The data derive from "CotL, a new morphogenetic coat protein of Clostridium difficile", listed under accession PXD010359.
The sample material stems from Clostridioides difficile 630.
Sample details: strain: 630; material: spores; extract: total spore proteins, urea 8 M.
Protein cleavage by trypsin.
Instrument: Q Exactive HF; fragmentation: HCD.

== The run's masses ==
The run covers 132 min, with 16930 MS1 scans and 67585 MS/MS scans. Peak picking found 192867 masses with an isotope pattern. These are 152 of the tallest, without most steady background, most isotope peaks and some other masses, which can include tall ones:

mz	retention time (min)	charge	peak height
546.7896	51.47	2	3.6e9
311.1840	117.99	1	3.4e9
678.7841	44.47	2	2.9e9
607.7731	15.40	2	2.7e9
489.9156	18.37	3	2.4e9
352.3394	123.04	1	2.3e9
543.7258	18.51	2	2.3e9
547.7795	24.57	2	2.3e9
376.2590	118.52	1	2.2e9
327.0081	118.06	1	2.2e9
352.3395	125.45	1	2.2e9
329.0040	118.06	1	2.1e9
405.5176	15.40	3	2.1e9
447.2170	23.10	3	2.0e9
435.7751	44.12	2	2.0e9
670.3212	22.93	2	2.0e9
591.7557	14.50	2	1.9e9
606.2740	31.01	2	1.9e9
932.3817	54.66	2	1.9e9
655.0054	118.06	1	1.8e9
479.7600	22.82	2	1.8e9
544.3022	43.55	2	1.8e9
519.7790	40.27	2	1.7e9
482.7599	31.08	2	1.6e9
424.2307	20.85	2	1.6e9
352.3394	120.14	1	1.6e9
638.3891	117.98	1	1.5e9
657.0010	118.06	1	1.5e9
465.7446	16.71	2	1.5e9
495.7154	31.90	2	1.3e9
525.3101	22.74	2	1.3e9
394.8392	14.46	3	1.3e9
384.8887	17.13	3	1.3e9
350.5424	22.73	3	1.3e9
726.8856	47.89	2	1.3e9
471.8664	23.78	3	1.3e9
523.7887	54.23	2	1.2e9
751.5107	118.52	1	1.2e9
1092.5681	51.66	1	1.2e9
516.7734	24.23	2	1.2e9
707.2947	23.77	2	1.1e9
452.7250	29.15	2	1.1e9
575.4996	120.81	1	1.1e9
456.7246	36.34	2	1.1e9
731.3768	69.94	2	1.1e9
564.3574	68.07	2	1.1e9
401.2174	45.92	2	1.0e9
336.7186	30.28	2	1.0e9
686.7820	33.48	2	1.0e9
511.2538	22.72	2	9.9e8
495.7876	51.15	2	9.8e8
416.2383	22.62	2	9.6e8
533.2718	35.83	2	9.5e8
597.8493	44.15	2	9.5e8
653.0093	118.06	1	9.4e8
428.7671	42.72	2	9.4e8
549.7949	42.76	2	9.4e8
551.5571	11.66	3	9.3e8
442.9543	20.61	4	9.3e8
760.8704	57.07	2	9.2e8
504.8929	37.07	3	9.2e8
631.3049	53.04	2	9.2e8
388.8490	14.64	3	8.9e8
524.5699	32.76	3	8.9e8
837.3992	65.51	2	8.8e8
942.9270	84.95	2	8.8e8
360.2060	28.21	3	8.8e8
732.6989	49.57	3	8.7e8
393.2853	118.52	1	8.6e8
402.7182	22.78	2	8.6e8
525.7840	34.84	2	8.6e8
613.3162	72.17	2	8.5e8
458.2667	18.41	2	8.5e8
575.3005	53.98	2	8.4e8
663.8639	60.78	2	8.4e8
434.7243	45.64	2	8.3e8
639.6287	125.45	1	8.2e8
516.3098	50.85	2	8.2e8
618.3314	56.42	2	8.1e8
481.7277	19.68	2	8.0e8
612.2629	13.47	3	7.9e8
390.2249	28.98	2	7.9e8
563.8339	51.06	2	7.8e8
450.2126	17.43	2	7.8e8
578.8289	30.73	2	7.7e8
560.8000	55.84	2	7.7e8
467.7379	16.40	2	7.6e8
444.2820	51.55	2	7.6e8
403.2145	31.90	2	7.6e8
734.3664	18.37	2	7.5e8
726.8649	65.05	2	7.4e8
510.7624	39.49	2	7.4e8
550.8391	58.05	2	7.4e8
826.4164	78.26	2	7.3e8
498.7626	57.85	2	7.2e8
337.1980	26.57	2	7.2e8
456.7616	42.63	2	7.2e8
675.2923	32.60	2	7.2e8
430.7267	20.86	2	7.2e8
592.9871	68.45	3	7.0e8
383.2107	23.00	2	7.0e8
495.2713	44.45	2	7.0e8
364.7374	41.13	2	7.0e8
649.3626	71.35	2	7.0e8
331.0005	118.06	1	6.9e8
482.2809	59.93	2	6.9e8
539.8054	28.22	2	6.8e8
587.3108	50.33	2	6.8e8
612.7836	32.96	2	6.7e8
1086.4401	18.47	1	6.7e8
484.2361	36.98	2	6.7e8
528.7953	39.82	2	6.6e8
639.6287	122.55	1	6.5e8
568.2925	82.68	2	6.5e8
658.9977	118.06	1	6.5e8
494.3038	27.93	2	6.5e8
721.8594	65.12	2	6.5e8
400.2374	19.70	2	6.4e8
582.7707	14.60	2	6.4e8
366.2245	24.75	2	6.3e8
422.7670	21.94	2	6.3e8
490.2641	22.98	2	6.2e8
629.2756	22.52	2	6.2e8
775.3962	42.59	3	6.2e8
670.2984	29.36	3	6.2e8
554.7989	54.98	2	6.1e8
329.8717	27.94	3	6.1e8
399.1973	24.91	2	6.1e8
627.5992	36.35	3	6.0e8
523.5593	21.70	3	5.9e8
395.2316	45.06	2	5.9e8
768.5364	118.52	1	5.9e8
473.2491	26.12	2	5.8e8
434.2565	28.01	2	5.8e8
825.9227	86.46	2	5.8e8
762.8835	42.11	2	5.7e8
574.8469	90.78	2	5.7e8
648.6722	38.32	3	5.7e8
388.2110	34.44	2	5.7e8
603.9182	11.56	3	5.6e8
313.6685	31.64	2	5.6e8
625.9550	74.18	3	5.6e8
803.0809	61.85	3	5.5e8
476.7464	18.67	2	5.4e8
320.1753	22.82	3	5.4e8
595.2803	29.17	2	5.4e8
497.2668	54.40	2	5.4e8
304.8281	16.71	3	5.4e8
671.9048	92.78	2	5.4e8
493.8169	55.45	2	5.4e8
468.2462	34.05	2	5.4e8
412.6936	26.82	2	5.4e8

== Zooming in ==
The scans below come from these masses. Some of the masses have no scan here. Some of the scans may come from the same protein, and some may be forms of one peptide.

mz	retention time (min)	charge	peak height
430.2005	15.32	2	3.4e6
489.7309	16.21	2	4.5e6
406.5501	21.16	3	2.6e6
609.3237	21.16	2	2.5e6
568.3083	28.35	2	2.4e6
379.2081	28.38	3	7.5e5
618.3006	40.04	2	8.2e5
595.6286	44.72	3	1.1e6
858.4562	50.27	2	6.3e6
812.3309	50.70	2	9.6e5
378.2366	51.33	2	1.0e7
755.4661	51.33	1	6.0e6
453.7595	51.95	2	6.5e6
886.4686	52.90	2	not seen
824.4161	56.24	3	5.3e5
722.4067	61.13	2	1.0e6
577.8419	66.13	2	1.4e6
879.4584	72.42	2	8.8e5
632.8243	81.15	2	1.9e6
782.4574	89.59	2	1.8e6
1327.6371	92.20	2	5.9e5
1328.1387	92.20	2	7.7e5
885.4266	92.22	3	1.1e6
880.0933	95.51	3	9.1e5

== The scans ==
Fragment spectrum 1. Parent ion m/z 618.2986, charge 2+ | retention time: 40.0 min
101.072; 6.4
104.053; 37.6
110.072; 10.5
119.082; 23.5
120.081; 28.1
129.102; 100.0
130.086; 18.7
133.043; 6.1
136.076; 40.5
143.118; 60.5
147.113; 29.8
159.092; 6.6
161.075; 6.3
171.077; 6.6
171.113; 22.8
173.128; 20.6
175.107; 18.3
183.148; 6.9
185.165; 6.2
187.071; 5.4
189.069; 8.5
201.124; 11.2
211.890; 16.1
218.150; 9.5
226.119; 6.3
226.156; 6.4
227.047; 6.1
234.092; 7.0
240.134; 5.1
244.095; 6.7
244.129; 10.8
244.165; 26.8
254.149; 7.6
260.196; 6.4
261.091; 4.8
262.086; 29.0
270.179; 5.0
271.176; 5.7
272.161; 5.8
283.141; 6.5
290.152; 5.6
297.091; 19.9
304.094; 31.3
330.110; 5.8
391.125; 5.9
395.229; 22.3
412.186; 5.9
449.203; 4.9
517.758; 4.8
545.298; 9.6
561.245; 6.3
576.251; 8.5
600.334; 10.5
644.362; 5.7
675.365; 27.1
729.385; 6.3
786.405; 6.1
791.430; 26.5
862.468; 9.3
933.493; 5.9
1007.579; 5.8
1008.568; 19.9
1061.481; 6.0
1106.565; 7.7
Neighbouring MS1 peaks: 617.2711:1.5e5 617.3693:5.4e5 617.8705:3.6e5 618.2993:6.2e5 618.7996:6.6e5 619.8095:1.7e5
Peak identities: none
Peptide call: unknown

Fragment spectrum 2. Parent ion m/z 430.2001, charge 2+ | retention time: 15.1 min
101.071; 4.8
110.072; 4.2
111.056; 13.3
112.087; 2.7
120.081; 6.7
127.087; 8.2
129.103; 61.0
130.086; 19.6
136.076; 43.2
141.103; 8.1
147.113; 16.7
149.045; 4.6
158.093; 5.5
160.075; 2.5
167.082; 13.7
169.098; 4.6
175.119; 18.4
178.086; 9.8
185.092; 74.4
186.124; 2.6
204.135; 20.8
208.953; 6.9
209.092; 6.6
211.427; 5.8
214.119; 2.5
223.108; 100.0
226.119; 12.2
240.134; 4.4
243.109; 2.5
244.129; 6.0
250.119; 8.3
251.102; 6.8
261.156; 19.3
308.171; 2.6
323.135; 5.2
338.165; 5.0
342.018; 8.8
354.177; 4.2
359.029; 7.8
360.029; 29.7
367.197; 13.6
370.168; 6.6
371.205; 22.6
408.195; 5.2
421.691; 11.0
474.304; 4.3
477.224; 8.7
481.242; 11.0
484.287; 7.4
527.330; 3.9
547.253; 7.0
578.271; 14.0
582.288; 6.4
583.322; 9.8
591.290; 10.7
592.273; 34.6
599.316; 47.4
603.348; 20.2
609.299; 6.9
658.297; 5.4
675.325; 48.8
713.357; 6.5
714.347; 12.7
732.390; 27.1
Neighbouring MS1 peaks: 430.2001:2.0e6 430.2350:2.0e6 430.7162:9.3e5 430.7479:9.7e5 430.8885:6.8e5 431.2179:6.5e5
Peak identities: none
Peptide call: no confident match

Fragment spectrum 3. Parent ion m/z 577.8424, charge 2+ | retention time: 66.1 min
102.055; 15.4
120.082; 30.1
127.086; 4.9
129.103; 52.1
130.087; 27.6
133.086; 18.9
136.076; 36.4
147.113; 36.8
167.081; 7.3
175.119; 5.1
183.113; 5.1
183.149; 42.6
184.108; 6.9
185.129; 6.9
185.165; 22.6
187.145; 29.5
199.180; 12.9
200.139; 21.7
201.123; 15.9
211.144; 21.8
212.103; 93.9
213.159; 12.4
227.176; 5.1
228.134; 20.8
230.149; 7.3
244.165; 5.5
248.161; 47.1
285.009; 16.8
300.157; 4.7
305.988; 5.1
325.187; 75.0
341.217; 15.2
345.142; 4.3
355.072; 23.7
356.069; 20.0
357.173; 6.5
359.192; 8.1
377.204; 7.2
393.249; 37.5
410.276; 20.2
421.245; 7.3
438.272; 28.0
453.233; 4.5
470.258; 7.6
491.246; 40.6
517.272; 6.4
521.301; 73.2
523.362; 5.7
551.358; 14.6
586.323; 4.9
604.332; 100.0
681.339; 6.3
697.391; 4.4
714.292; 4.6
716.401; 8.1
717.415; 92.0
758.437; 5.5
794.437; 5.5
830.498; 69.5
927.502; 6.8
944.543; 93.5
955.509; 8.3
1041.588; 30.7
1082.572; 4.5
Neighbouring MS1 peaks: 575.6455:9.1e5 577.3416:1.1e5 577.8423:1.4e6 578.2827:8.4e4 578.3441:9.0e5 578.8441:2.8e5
Peak identities: y1 at 147.11, y2 at 248.16, y3 at 377.20, y4 at 491.25, y5 at 604.33, y6 at 717.42, y7 at 830.50, y8 at 944.54, y9 at 1041.59, y9^2+ at 521.30, b2 at 211.14, b3 at 325.19, b4 at 438.27, b5 at 551.36, y1-18 at 129.10, y1-17 at 130.09, y2-18 at 230.15, y3-18 at 359.19, y5-18 at 586.32, b4-17 at 421.25, a2 at 183.15, a4 at 410.28, a5 at 523.36, internal-PN-28 at 184.11, internal-LI-28 at 199.18, internal-NL-28 at 200.14, internal-PN at 212.10, internal-LI at 227.18, internal-NL at 228.13, internal-NLI at 341.22, internal-NET at 345.14, internal-ILNE at 470.26, imm(E) at 102.06
Peptide call: LPNLILNETK
Estimated confidence: secure

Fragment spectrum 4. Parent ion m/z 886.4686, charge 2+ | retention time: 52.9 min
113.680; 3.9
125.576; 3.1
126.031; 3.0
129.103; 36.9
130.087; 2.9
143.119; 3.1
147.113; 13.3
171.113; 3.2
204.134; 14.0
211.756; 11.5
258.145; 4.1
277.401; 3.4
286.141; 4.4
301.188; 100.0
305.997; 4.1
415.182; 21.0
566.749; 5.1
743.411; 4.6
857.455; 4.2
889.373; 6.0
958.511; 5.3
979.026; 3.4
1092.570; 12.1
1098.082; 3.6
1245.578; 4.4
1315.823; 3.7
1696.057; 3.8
Peak identities: y1 at 147.11, y2 at 204.13, y3 at 301.19, b2 at 286.14, b3 at 415.18, b7 at 889.37, b9^2+ at 566.75, b10 at 1245.58, y1-17 at 130.09, a1 at 129.10, a2 at 258.15
Peptide call: [+57.0215]-VEEVTNC[+57.0215]KDLIIPGK
Estimated confidence: favoured

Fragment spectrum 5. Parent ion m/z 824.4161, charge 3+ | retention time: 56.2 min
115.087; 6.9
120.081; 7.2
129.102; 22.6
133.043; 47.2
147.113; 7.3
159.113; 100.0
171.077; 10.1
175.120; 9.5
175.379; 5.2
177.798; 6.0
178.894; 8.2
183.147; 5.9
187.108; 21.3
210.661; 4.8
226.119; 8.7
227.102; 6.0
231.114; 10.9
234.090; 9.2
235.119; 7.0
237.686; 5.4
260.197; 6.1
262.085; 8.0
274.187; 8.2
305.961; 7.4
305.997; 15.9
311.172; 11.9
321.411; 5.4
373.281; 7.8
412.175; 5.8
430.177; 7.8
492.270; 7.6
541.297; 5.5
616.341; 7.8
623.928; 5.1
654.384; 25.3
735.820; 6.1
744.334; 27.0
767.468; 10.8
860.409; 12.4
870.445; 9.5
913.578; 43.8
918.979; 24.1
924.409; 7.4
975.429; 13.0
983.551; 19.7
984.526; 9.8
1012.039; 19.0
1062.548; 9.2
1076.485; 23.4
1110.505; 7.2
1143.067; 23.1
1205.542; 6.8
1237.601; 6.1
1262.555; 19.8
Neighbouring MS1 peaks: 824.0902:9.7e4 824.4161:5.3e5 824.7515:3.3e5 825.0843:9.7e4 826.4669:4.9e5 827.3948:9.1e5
Peak identities: y1 at 147.11, y2 at 260.20, y3 at 373.28, y8 at 913.58, y16^2+ at 918.98, y18^2+ at 1012.04, y19^2+ at 1062.55, b2 at 187.11, y1-18 at 129.10, b4-18 at 430.18, a2 at 159.11, internal-PSKDI at 541.30, internal-PSKDII at 654.38, imm(C(cam)) at 133.04
Peptide call: SVC[+57.0215]TSVNNEVC[+57.0215]HGIPSKDIILK selected as M+1
Estimated confidence: probable

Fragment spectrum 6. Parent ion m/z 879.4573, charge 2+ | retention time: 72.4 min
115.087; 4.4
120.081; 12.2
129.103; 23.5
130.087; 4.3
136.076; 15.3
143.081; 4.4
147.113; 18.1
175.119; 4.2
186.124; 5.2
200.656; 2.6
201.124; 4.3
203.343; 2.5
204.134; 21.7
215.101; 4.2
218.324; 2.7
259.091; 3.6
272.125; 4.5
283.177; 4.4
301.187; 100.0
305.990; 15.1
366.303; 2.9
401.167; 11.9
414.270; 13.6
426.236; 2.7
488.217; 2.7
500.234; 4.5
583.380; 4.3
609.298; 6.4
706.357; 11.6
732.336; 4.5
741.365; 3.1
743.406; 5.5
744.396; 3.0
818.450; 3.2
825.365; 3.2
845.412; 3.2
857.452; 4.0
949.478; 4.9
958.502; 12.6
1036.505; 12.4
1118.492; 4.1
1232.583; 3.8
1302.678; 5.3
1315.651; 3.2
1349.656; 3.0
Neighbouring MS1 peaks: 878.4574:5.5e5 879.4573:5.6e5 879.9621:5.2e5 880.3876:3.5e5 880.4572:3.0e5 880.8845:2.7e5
Peak identities: y1 at 147.11, y2 at 204.13, y3 at 301.19, y4 at 414.27, b1 at 143.08, b2 at 272.13, b3 at 401.17, b4 at 500.23, y1-18 at 129.10, y1-17 at 130.09, y2-18 at 186.12, y3-18 at 283.18, a1 at 115.09, internal-VT at 201.12, internal-EE at 259.09
Peptide call: [+43.0058]-VEEVTNC[+57.0215]KDLIIPGK
Estimated confidence: probable

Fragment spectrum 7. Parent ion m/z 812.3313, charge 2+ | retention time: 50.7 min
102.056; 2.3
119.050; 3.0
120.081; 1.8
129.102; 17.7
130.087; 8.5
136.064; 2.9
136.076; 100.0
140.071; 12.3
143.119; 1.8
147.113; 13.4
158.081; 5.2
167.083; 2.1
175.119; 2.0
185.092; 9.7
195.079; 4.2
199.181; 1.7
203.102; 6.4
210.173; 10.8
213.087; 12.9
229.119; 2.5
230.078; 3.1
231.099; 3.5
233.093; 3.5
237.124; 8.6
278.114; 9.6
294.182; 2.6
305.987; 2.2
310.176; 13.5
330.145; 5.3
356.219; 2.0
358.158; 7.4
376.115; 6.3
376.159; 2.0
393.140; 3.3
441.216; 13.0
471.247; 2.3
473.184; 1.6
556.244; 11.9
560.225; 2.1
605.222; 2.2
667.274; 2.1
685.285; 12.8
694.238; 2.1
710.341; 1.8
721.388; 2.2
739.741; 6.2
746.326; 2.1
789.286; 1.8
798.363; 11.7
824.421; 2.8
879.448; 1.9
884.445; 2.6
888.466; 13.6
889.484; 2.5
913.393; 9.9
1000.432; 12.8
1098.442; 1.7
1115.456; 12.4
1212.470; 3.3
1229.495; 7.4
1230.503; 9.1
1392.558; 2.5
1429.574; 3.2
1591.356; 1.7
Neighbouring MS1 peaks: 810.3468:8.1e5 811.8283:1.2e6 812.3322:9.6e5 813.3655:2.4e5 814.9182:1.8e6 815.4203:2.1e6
Peak identities: y1 at 147.11, y2 at 310.18, y3 at 441.22, y4 at 556.24, y5 at 685.29, y6 at 798.36, y7 at 913.39, y8 at 1000.43, y9 at 1115.46, y10 at 1229.50, y11 at 1392.56, b2 at 231.10, y1-18 at 129.10, y1-17 at 130.09, y5-18 at 667.27, y9-17 at 1098.44, y10-17 at 1212.47, b2-18 at 213.09, b5-18 at 605.22, a1 at 102.06, a2 at 203.10, internal-DI at 229.12, internal-ND at 230.08, internal-YN at 278.11, internal-DIE at 358.16, internal-EDM at 376.12, internal-YND at 393.14, internal-DIED at 473.18, imm(Y) at 136.08, y10 M+1 at 1230.50
Peptide call: ETYNDSDIEDMYK selected as M+1
Estimated confidence: secure

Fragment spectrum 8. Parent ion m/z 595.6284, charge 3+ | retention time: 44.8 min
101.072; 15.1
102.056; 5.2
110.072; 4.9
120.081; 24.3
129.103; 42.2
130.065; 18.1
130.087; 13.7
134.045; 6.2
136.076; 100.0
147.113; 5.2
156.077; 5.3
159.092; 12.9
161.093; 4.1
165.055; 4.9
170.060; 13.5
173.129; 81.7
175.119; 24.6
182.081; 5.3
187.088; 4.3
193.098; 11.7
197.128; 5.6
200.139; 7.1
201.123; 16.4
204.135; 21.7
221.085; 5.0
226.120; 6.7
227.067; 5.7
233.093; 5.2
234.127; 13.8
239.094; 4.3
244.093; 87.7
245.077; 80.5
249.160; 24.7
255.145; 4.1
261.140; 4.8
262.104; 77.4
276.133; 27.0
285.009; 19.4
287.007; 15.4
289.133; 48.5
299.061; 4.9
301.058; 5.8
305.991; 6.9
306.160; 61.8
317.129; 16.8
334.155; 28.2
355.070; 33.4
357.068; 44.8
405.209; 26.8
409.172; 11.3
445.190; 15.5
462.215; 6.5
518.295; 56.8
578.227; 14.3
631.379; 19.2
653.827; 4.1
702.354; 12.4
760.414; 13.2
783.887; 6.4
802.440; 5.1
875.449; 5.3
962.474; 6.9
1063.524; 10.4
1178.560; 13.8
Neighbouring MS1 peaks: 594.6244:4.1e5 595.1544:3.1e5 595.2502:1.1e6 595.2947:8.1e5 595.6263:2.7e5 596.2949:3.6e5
Peak identities: y1 at 175.12, y3 at 405.21, y4 at 518.30, y5 at 631.38, y6 at 760.41, y7 at 875.45, y8 at 962.47, y9 at 1063.52, y10 at 1178.56, y11^2+ at 653.83, b2 at 201.12, a2 at 173.13, internal-SDEI at 445.19, imm(E) at 102.06, imm(Y) at 136.08
Peptide call: SLYNKDTSDEILTER selected as M+1
Estimated confidence: secure

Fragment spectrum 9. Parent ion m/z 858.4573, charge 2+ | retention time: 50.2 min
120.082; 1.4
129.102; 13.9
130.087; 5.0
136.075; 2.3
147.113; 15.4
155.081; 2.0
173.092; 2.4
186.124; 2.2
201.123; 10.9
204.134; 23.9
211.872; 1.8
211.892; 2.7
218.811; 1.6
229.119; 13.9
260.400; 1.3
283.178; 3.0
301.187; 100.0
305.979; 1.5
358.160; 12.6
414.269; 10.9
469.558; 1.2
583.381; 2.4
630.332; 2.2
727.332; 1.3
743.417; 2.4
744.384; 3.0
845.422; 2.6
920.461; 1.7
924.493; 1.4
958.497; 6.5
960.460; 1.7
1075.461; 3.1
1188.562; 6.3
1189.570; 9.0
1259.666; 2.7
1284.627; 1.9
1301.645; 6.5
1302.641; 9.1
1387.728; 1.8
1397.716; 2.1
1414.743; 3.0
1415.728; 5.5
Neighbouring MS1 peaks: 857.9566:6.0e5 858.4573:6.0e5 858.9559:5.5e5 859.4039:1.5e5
Peak identities: y1 at 147.11, y2 at 204.13, y3 at 301.19, y4 at 414.27, b2 at 229.12, b3 at 358.16, b8 at 960.46, b9 at 1075.46, b10 at 1188.56, b11 at 1301.65, b12 at 1414.74, y1-18 at 129.10, y1-17 at 130.09, y2-18 at 186.12, y3-18 at 283.18, b11-17 at 1284.63, b12-17 at 1397.72, a2 at 201.12, internal-PG at 155.08, b10 M+1 at 1189.57, b11 M+1 at 1302.64
Peptide call: VEEVTNC[+57.0215]KDLIIPGK selected as M+1
Estimated confidence: secure

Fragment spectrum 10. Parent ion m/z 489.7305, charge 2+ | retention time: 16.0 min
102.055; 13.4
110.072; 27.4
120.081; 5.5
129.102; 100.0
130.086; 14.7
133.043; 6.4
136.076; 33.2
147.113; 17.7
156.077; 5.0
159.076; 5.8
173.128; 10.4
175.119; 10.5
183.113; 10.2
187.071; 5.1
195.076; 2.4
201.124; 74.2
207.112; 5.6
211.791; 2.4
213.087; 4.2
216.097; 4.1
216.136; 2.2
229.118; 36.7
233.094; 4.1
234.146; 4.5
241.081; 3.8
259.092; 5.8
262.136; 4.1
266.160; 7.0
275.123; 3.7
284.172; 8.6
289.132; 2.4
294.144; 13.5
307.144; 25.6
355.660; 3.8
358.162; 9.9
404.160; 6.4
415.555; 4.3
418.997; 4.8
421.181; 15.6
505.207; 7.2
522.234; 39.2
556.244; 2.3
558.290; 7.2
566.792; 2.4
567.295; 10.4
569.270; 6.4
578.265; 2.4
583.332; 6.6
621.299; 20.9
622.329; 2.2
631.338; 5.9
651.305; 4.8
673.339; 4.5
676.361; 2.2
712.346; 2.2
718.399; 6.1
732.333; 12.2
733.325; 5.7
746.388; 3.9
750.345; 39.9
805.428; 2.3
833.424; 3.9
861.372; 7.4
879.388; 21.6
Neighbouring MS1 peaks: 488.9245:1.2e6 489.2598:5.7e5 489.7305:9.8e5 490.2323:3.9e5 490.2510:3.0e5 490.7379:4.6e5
Peak identities: y1 at 147.11, y2 at 307.14, y4 at 522.23, y5 at 621.30, y6 at 750.35, y7 at 879.39, b2 at 229.12, b3 at 358.16, y1-18 at 129.10, y1-17 at 130.09, y2-18 at 289.13, y3-17 at 404.16, y4-17 at 505.21, y6-18 at 732.33, y6-17 at 733.33, y7-18 at 861.37, a2 at 201.12, internal-TN at 216.10, internal-EE-18 at 241.08, internal-EE at 259.09, imm(E) at 102.06, imm(C(cam)) at 133.04
Peptide call: VEEVTNC[+57.0215]K
Estimated confidence: secure

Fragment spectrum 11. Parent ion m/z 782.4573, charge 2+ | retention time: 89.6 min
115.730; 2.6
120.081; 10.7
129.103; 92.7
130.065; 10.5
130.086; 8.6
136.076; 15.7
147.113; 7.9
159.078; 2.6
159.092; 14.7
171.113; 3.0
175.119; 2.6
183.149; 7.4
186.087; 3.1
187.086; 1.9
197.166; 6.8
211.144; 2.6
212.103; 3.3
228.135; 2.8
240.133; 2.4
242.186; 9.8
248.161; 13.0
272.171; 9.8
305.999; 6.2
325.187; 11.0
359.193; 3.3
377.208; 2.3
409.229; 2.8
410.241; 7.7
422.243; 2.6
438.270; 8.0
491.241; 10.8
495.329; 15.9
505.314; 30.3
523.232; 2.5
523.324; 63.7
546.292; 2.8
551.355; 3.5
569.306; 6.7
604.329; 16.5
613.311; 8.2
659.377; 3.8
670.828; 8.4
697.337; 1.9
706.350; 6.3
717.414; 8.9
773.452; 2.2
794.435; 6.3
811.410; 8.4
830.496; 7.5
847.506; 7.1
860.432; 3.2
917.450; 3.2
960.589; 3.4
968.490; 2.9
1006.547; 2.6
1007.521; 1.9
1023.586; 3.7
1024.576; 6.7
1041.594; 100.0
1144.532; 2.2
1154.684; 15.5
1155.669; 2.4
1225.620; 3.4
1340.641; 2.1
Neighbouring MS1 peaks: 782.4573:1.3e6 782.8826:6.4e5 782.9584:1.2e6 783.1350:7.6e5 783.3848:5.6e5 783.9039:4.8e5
Against scan 3, the neutral mass is about 409.23 Da heavier. Recurring here: that scan's y1, y2, y3, y4, y5, y6, y7 and y9. Moved by the same mass: scan 3's b4 to 847.51 (b8 here), b5 to 960.59 (b9 here).
Peak identities: y1 at 147.11, y2 at 248.16, y3 at 377.21, y4 at 491.24, y5 at 604.33, y6 at 717.41, y7 at 830.50, y9 at 1041.59, y10 at 1154.68, b4 at 410.24, b5 at 523.32, b8 at 847.51, b9 at 960.59, y1-18 at 129.10, y1-17 at 130.09, y3-18 at 359.19, y9-18 at 1023.59, y9-17 at 1024.58, b5-18 at 505.31, a5 at 495.33, precursor-18^2+ at 773.45, internal-GI at 171.11, internal-LP-28 at 183.15, internal-LP at 211.14, internal-PN at 212.10, internal-NL at 228.14, internal-IK at 242.19, internal-LPN at 325.19, internal-LPNL at 438.27, internal-PNLIL at 551.36
Peptide call: [-17.0265]-QGIKLPNLILNETK
Estimated confidence: secure

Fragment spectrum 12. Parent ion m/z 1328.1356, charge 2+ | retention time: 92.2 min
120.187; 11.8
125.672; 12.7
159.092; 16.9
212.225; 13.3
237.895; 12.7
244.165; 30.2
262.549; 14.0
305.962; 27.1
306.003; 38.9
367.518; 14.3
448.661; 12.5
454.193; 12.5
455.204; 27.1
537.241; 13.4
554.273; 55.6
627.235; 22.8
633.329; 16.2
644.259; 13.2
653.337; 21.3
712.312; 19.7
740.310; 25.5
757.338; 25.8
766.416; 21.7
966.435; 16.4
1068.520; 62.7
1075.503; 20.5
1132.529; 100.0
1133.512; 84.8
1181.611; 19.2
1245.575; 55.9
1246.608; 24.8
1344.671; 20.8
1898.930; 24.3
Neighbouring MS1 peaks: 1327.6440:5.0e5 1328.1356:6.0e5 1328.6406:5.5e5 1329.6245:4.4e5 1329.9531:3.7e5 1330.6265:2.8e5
Peak identities: y2 at 244.17, y5 at 633.33, y9 at 1075.50, y10 at 1132.53, y12 at 1344.67, y17 at 1898.93, b6 at 644.26, b7 at 757.34, y10-64 at 1068.52, y11-64 at 1181.61, b6-17 at 627.24, b7-17 at 740.31, imm(W) at 159.09
Peptide call: GDIEDNLPGWN[+0.9840]VVIGPEESM[+15.9949]ELPK
Estimated confidence: uncertain
Other candidates: GDIEDNLPGWNVVIGPEESM[+15.9949]ELPK selected as M+1, uncertain

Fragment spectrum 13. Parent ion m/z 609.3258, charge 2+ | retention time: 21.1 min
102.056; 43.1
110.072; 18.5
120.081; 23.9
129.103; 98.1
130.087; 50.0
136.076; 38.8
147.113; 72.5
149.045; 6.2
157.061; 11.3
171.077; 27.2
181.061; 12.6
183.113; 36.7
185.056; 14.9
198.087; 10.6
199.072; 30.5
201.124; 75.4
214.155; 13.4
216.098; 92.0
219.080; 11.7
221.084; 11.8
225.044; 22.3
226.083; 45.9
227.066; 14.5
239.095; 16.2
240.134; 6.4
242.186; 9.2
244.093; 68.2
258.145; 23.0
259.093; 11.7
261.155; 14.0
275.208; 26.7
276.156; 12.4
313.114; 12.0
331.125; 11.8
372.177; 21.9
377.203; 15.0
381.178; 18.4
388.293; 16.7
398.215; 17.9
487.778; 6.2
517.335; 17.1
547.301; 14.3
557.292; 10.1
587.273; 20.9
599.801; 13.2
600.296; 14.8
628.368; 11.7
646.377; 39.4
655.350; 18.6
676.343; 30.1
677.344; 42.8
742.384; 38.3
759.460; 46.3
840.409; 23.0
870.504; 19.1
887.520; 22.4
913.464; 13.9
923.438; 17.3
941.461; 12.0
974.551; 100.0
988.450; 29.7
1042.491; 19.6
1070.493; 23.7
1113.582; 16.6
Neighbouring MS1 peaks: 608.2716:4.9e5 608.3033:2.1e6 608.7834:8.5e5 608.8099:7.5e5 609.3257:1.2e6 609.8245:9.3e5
Peak identities: y1 at 147.11, y2 at 275.21, y3 at 388.29, y4 at 517.34, y5 at 646.38, y6 at 759.46, y7 at 887.52, y8 at 974.55, y8^2+ at 487.78, b2 at 244.09, b3 at 331.13, y1-18 at 129.10, y1-17 at 130.09, y5-18 at 628.37, b2-18 at 226.08, b2-17 at 227.07, b3-18 at 313.11, a2 at 216.10, internal-IEE at 372.18, imm(E) at 102.06
Peptide call: NESQIEEIKK
Estimated confidence: probable

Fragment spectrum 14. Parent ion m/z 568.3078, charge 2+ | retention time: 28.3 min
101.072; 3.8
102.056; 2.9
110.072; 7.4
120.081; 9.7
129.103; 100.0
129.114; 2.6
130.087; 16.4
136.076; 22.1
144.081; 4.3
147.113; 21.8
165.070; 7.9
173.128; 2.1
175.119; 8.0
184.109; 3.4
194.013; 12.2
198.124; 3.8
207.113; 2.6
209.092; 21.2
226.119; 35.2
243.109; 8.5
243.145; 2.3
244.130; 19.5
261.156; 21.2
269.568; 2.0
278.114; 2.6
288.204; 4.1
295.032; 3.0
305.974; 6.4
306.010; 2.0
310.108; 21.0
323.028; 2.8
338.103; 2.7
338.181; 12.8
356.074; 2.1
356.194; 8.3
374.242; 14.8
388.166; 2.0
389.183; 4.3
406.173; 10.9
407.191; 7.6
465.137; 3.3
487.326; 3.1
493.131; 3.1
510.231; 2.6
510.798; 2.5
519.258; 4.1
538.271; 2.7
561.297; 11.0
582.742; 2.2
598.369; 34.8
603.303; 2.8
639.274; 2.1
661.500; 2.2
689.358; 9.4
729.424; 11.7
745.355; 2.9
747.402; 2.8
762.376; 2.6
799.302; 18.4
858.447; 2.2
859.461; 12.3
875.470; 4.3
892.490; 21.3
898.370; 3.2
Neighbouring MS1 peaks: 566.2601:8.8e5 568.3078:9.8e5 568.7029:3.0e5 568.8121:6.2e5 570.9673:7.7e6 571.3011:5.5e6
Peak identities: y1 at 147.11, y2 at 261.16, y3 at 374.24, y4 at 487.33, y6 at 729.42, y7 at 892.49, y8^2+ at 510.80, b2 at 244.13, b3 at 407.19, b6 at 762.38, b7 at 875.47, y1-18 at 129.10, y1-17 at 130.09, y2-18 at 243.15, b2-18 at 226.12, b3-18 at 389.18, b6-17 at 745.36, b7-17 at 858.45, internal-NQI at 356.19, internal-YNQ at 406.17, internal-YNQI at 519.26, imm(Q) at 101.07, imm(Y) at 136.08
Peptide call: DKYNQILNK
Estimated confidence: secure

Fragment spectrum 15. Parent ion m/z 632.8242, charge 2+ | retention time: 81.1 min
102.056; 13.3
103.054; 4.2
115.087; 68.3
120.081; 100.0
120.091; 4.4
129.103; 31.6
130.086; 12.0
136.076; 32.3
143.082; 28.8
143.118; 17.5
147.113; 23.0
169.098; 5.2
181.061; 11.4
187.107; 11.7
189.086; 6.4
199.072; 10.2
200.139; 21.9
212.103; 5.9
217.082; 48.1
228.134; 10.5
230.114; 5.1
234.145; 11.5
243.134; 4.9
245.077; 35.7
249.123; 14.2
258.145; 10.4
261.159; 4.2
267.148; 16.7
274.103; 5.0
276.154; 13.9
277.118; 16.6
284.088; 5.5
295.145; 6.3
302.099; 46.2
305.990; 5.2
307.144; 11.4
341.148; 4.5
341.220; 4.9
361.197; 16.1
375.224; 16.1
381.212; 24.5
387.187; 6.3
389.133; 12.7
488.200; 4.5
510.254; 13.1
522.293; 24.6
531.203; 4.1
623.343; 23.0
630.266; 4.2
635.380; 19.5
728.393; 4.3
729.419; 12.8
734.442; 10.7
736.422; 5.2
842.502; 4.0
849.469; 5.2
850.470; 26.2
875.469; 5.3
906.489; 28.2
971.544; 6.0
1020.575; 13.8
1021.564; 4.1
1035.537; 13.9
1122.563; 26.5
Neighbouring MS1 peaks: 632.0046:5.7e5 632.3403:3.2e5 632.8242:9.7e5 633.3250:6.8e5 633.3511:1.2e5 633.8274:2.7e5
Peak identities: y1 at 147.11, y2 at 234.15, y3 at 381.21, y4 at 510.25, y5 at 623.34, y6 at 736.42, y7 at 850.47, y9 at 1020.58, b2 at 245.08, b3 at 302.10, y1-18 at 129.10, y1-17 at 130.09, b3-18 at 284.09, a2 at 217.08, a3 at 274.10, internal-INI at 341.22, imm(E) at 102.06, imm(F) at 120.08
Peptide call: DEGINILEFSK
Estimated confidence: secure

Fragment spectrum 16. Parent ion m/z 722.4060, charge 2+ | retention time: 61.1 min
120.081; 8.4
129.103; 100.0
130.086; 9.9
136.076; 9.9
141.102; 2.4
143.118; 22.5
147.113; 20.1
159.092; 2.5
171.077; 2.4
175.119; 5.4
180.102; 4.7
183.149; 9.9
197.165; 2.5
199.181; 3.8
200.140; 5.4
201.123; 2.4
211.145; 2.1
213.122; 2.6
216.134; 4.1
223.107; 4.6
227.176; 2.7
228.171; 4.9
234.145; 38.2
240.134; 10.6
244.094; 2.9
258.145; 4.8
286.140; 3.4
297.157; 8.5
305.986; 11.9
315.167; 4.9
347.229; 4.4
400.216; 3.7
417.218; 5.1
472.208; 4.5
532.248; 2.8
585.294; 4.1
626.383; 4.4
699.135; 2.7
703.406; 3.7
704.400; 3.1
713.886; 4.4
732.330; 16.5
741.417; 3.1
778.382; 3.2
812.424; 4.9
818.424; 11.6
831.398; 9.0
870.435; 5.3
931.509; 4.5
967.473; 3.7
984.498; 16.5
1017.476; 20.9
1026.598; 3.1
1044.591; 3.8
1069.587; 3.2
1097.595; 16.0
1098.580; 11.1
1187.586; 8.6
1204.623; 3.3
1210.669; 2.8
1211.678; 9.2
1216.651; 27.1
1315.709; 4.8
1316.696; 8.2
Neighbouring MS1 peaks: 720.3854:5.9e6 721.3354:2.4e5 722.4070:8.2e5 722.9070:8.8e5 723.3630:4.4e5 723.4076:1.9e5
Peak identities: y1 at 147.11, y2 at 234.15, y3 at 347.23, y6 at 703.41, y7 at 818.42, y8 at 931.51, y9 at 1044.59, y11 at 1216.65, y12 at 1315.71, b2 at 228.17, b4 at 400.22, b6 at 626.38, b7 at 741.42, b9 at 984.50, b10 at 1097.60, b11 at 1210.67, y1-18 at 129.10, y1-17 at 130.09, y2-18 at 216.13, b2-17 at 211.15, b9-17 at 967.47, a10 at 1069.59, precursor-17^2+ at 713.89, internal-GDL at 286.14
Peptide call: KVGDLIDENLISK
Estimated confidence: secure

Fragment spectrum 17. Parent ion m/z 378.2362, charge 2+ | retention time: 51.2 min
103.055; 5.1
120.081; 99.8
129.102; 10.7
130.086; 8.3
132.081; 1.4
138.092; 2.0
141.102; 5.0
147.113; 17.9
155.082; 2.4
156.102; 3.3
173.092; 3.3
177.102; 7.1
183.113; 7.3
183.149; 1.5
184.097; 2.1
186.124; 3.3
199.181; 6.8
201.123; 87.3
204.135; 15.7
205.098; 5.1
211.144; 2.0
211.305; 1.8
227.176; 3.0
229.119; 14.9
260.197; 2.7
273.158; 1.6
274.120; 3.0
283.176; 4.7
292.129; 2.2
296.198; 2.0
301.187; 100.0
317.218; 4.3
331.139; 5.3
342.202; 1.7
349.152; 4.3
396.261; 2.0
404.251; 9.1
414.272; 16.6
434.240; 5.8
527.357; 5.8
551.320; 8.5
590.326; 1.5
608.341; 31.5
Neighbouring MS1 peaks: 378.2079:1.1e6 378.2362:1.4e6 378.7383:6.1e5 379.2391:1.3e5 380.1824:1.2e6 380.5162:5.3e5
Compared with scan 6, the neutral mass is about 1002.44 Da lighter. Shared peaks include scan 6's y1, y2, y3 and y4.
Peak identities: y1 at 147.11, y2 at 204.14, y3 at 301.19, y4 at 414.27, y5 at 527.36, b2 at 229.12, b3 at 342.20, y1-18 at 129.10, y1-17 at 130.09, y2-18 at 186.12, y3-18 at 283.18, y4-18 at 396.26, a2 at 201.12, internal-PG at 155.08, internal-IP-28 at 183.15, internal-LI-28 at 199.18, internal-IP at 211.14, internal-LI at 227.18
Peptide call: DLIIPGK
Estimated confidence: secure

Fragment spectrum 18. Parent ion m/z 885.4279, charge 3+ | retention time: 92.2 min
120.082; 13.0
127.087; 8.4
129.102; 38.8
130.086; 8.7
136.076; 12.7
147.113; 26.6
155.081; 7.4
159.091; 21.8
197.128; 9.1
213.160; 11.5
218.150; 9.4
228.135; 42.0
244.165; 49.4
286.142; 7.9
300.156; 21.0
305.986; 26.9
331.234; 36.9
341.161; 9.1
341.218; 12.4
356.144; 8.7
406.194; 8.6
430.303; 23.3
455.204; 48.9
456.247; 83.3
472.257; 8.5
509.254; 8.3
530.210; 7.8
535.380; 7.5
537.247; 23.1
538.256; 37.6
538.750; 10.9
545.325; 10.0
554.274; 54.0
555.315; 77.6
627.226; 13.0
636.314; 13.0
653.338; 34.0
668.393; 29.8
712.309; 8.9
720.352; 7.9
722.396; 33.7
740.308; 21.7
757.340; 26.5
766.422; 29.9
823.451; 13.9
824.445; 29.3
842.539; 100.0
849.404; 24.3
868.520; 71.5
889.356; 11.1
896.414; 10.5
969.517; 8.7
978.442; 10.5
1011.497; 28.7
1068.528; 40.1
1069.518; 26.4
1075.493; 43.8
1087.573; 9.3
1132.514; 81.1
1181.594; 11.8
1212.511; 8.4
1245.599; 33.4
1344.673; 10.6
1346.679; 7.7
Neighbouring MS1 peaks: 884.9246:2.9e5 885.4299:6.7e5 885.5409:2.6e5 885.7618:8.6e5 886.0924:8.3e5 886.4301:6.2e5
Peak identities: y1 at 147.11, y2 at 244.17, y6 at 720.35, y7 at 849.40, y8 at 978.44, y9 at 1075.49, y9^2+ at 538.26, y10 at 1132.51, y11 at 1245.60, y12 at 1344.67, b3 at 286.14, b5 at 530.21, b7 at 757.34, y1-18 at 129.10, y1-17 at 130.09, y9-64 at 1011.50, y10-64 at 1068.53, b6-17 at 627.23, b7-17 at 740.31, internal-PGW at 341.16, internal-PEE at 356.14, internal-PGWN at 455.20, internal-PGWNV at 554.27, internal-PGWNVV at 653.34, imm(W) at 159.09
Peptide call: GDIEDNLPGWNVVIGPEESM[+15.9949]ELPK
Estimated confidence: secure

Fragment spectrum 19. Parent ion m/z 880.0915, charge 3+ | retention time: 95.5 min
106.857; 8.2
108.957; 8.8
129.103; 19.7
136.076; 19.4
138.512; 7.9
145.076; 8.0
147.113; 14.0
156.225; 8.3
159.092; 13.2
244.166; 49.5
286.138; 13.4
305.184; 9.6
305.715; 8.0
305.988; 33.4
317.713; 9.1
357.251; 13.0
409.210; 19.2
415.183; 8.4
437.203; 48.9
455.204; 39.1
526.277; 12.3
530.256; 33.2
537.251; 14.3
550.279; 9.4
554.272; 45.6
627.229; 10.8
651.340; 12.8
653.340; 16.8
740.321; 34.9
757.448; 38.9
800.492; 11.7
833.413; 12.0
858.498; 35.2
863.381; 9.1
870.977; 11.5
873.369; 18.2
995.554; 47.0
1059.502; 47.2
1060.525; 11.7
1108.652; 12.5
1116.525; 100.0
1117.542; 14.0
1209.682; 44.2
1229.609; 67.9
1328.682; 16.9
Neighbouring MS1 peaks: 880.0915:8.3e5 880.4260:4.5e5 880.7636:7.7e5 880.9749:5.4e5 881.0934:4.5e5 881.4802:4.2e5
Relative to scan 18, this peptide measures about 16.01 Da lighter. Shared peaks include that scan's b3, y1 and y2. Moved by the same mass, divided by the ion's charge: that scan's y7 to 833.41, y9 to 1059.50, y9^2+ to 530.26, y10 to 1116.53, y11 to 1229.61.
Peak identities: y1 at 147.11, y2 at 244.17, y3 at 357.25, y7 at 833.41, y9 at 1059.50, y9^2+ at 530.26, y10 at 1116.53, y11 at 1229.61, y12 at 1328.68, b3 at 286.14, b4 at 415.18, y1-18 at 129.10, b6-17 at 627.23, internal-PGWN at 455.20, internal-PGWNV at 554.27, internal-PGWNVV at 653.34, imm(W) at 159.09
Peptide call: GDIEDNLPGWNVVIGPEESMELPK
Estimated confidence: probable

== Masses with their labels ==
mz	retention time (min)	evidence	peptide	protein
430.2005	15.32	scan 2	unknown	-
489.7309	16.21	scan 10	VEEVTNC[+57.0215]K	Bifunctional carbon monoxide dehydrogenase/acetyl-CoA synthase, delta subunit (Q189S0)
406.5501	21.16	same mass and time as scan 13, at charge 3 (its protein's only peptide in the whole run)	NESQIEEIKK	map2 (rests on one peptide)
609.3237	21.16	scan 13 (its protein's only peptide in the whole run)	NESQIEEIKK	map2 (rests on one peptide)
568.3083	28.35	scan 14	DKYNQILNK	Transcription antiterminator, PTS operon regulator (Q184L9)
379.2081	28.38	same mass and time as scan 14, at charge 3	DKYNQILNK	Transcription antiterminator, PTS operon regulator (Q184L9)
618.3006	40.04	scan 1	unknown	-
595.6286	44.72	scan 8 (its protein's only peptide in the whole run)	SLYNKDTSDEILTER selected as M+1	Molybdenum cofactor biosynthesis (Q182G6) (rests on one peptide)
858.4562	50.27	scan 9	VEEVTNC[+57.0215]KDLIIPGK selected as M+1	Bifunctional carbon monoxide dehydrogenase/acetyl-CoA synthase, delta subunit (Q189S0)
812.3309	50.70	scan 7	ETYNDSDIEDMYK selected as M+1	Transcription antiterminator, PTS operon regulator (Q184L9)
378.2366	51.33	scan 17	DLIIPGK	Bifunctional carbon monoxide dehydrogenase/acetyl-CoA synthase, delta subunit (Q189S0)
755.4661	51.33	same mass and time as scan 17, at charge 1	DLIIPGK	Bifunctional carbon monoxide dehydrogenase/acetyl-CoA synthase, delta subunit (Q189S0)
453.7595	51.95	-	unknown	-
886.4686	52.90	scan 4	[+57.0215]-VEEVTNC[+57.0215]KDLIIPGK (uncertain)	Bifunctional carbon monoxide dehydrogenase/acetyl-CoA synthase, delta subunit (Q189S0), if the peptide is right
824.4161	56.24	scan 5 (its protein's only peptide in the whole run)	SVC[+57.0215]TSVNNEVC[+57.0215]HGIPSKDIILK selected as M+1	map2 (rests on one peptide)
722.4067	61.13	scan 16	KVGDLIDENLISK	Transcription antiterminator, PTS operon regulator (Q184L9)
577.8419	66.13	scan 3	LPNLILNETK	Transcription antiterminator, PTS operon regulator (Q184L9)
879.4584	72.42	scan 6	[+43.0058]-VEEVTNC[+57.0215]KDLIIPGK	Bifunctional carbon monoxide dehydrogenase/acetyl-CoA synthase, delta subunit (Q189S0)
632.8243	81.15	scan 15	DEGINILEFSK	Transcription antiterminator, PTS operon regulator (Q184L9)
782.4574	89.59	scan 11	[-17.0265]-QGIKLPNLILNETK	Transcription antiterminator, PTS operon regulator (Q184L9)
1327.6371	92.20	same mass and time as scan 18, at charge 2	GDIEDNLPGWNVVIGPEESM[+15.9949]ELPK	Bifunctional carbon monoxide dehydrogenase/acetyl-CoA synthase, delta subunit (Q189S0)
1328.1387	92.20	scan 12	GDIEDNLPGWN[+0.9840]VVIGPEESM[+15.9949]ELPK (uncertain)	Bifunctional carbon monoxide dehydrogenase/acetyl-CoA synthase, delta subunit (Q189S0)
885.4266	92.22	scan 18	GDIEDNLPGWNVVIGPEESM[+15.9949]ELPK	Bifunctional carbon monoxide dehydrogenase/acetyl-CoA synthase, delta subunit (Q189S0)
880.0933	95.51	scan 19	GDIEDNLPGWNVVIGPEESMELPK	Bifunctional carbon monoxide dehydrogenase/acetyl-CoA synthase, delta subunit (Q189S0)

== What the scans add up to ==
- Scans 3, 7, 11, 14, 15 and 16: 6 peptides of Transcription antiterminator, PTS operon regulator (CD630_30310, Q184L9). These scans cover residues 34-46, 56-64, 109-122, 169-179 and 218-230 of its 278 residues.
- Scans 5 and 13: 2 peptides of Methionine aminopeptidase (map2, Q186F1). These scans cover residues 46-55 and 106-127 of its 289 residues.
- Scans 6, 9, 10, 12, 17, 18 and 19: 4 peptides of Bifunctional carbon monoxide dehydrogenase/acetyl-CoA synthase, delta subunit (CD630_07260, Q189S0). These scans cover residues 399-413 and 419-442 of its 455 residues. Scan 4 may belong here too.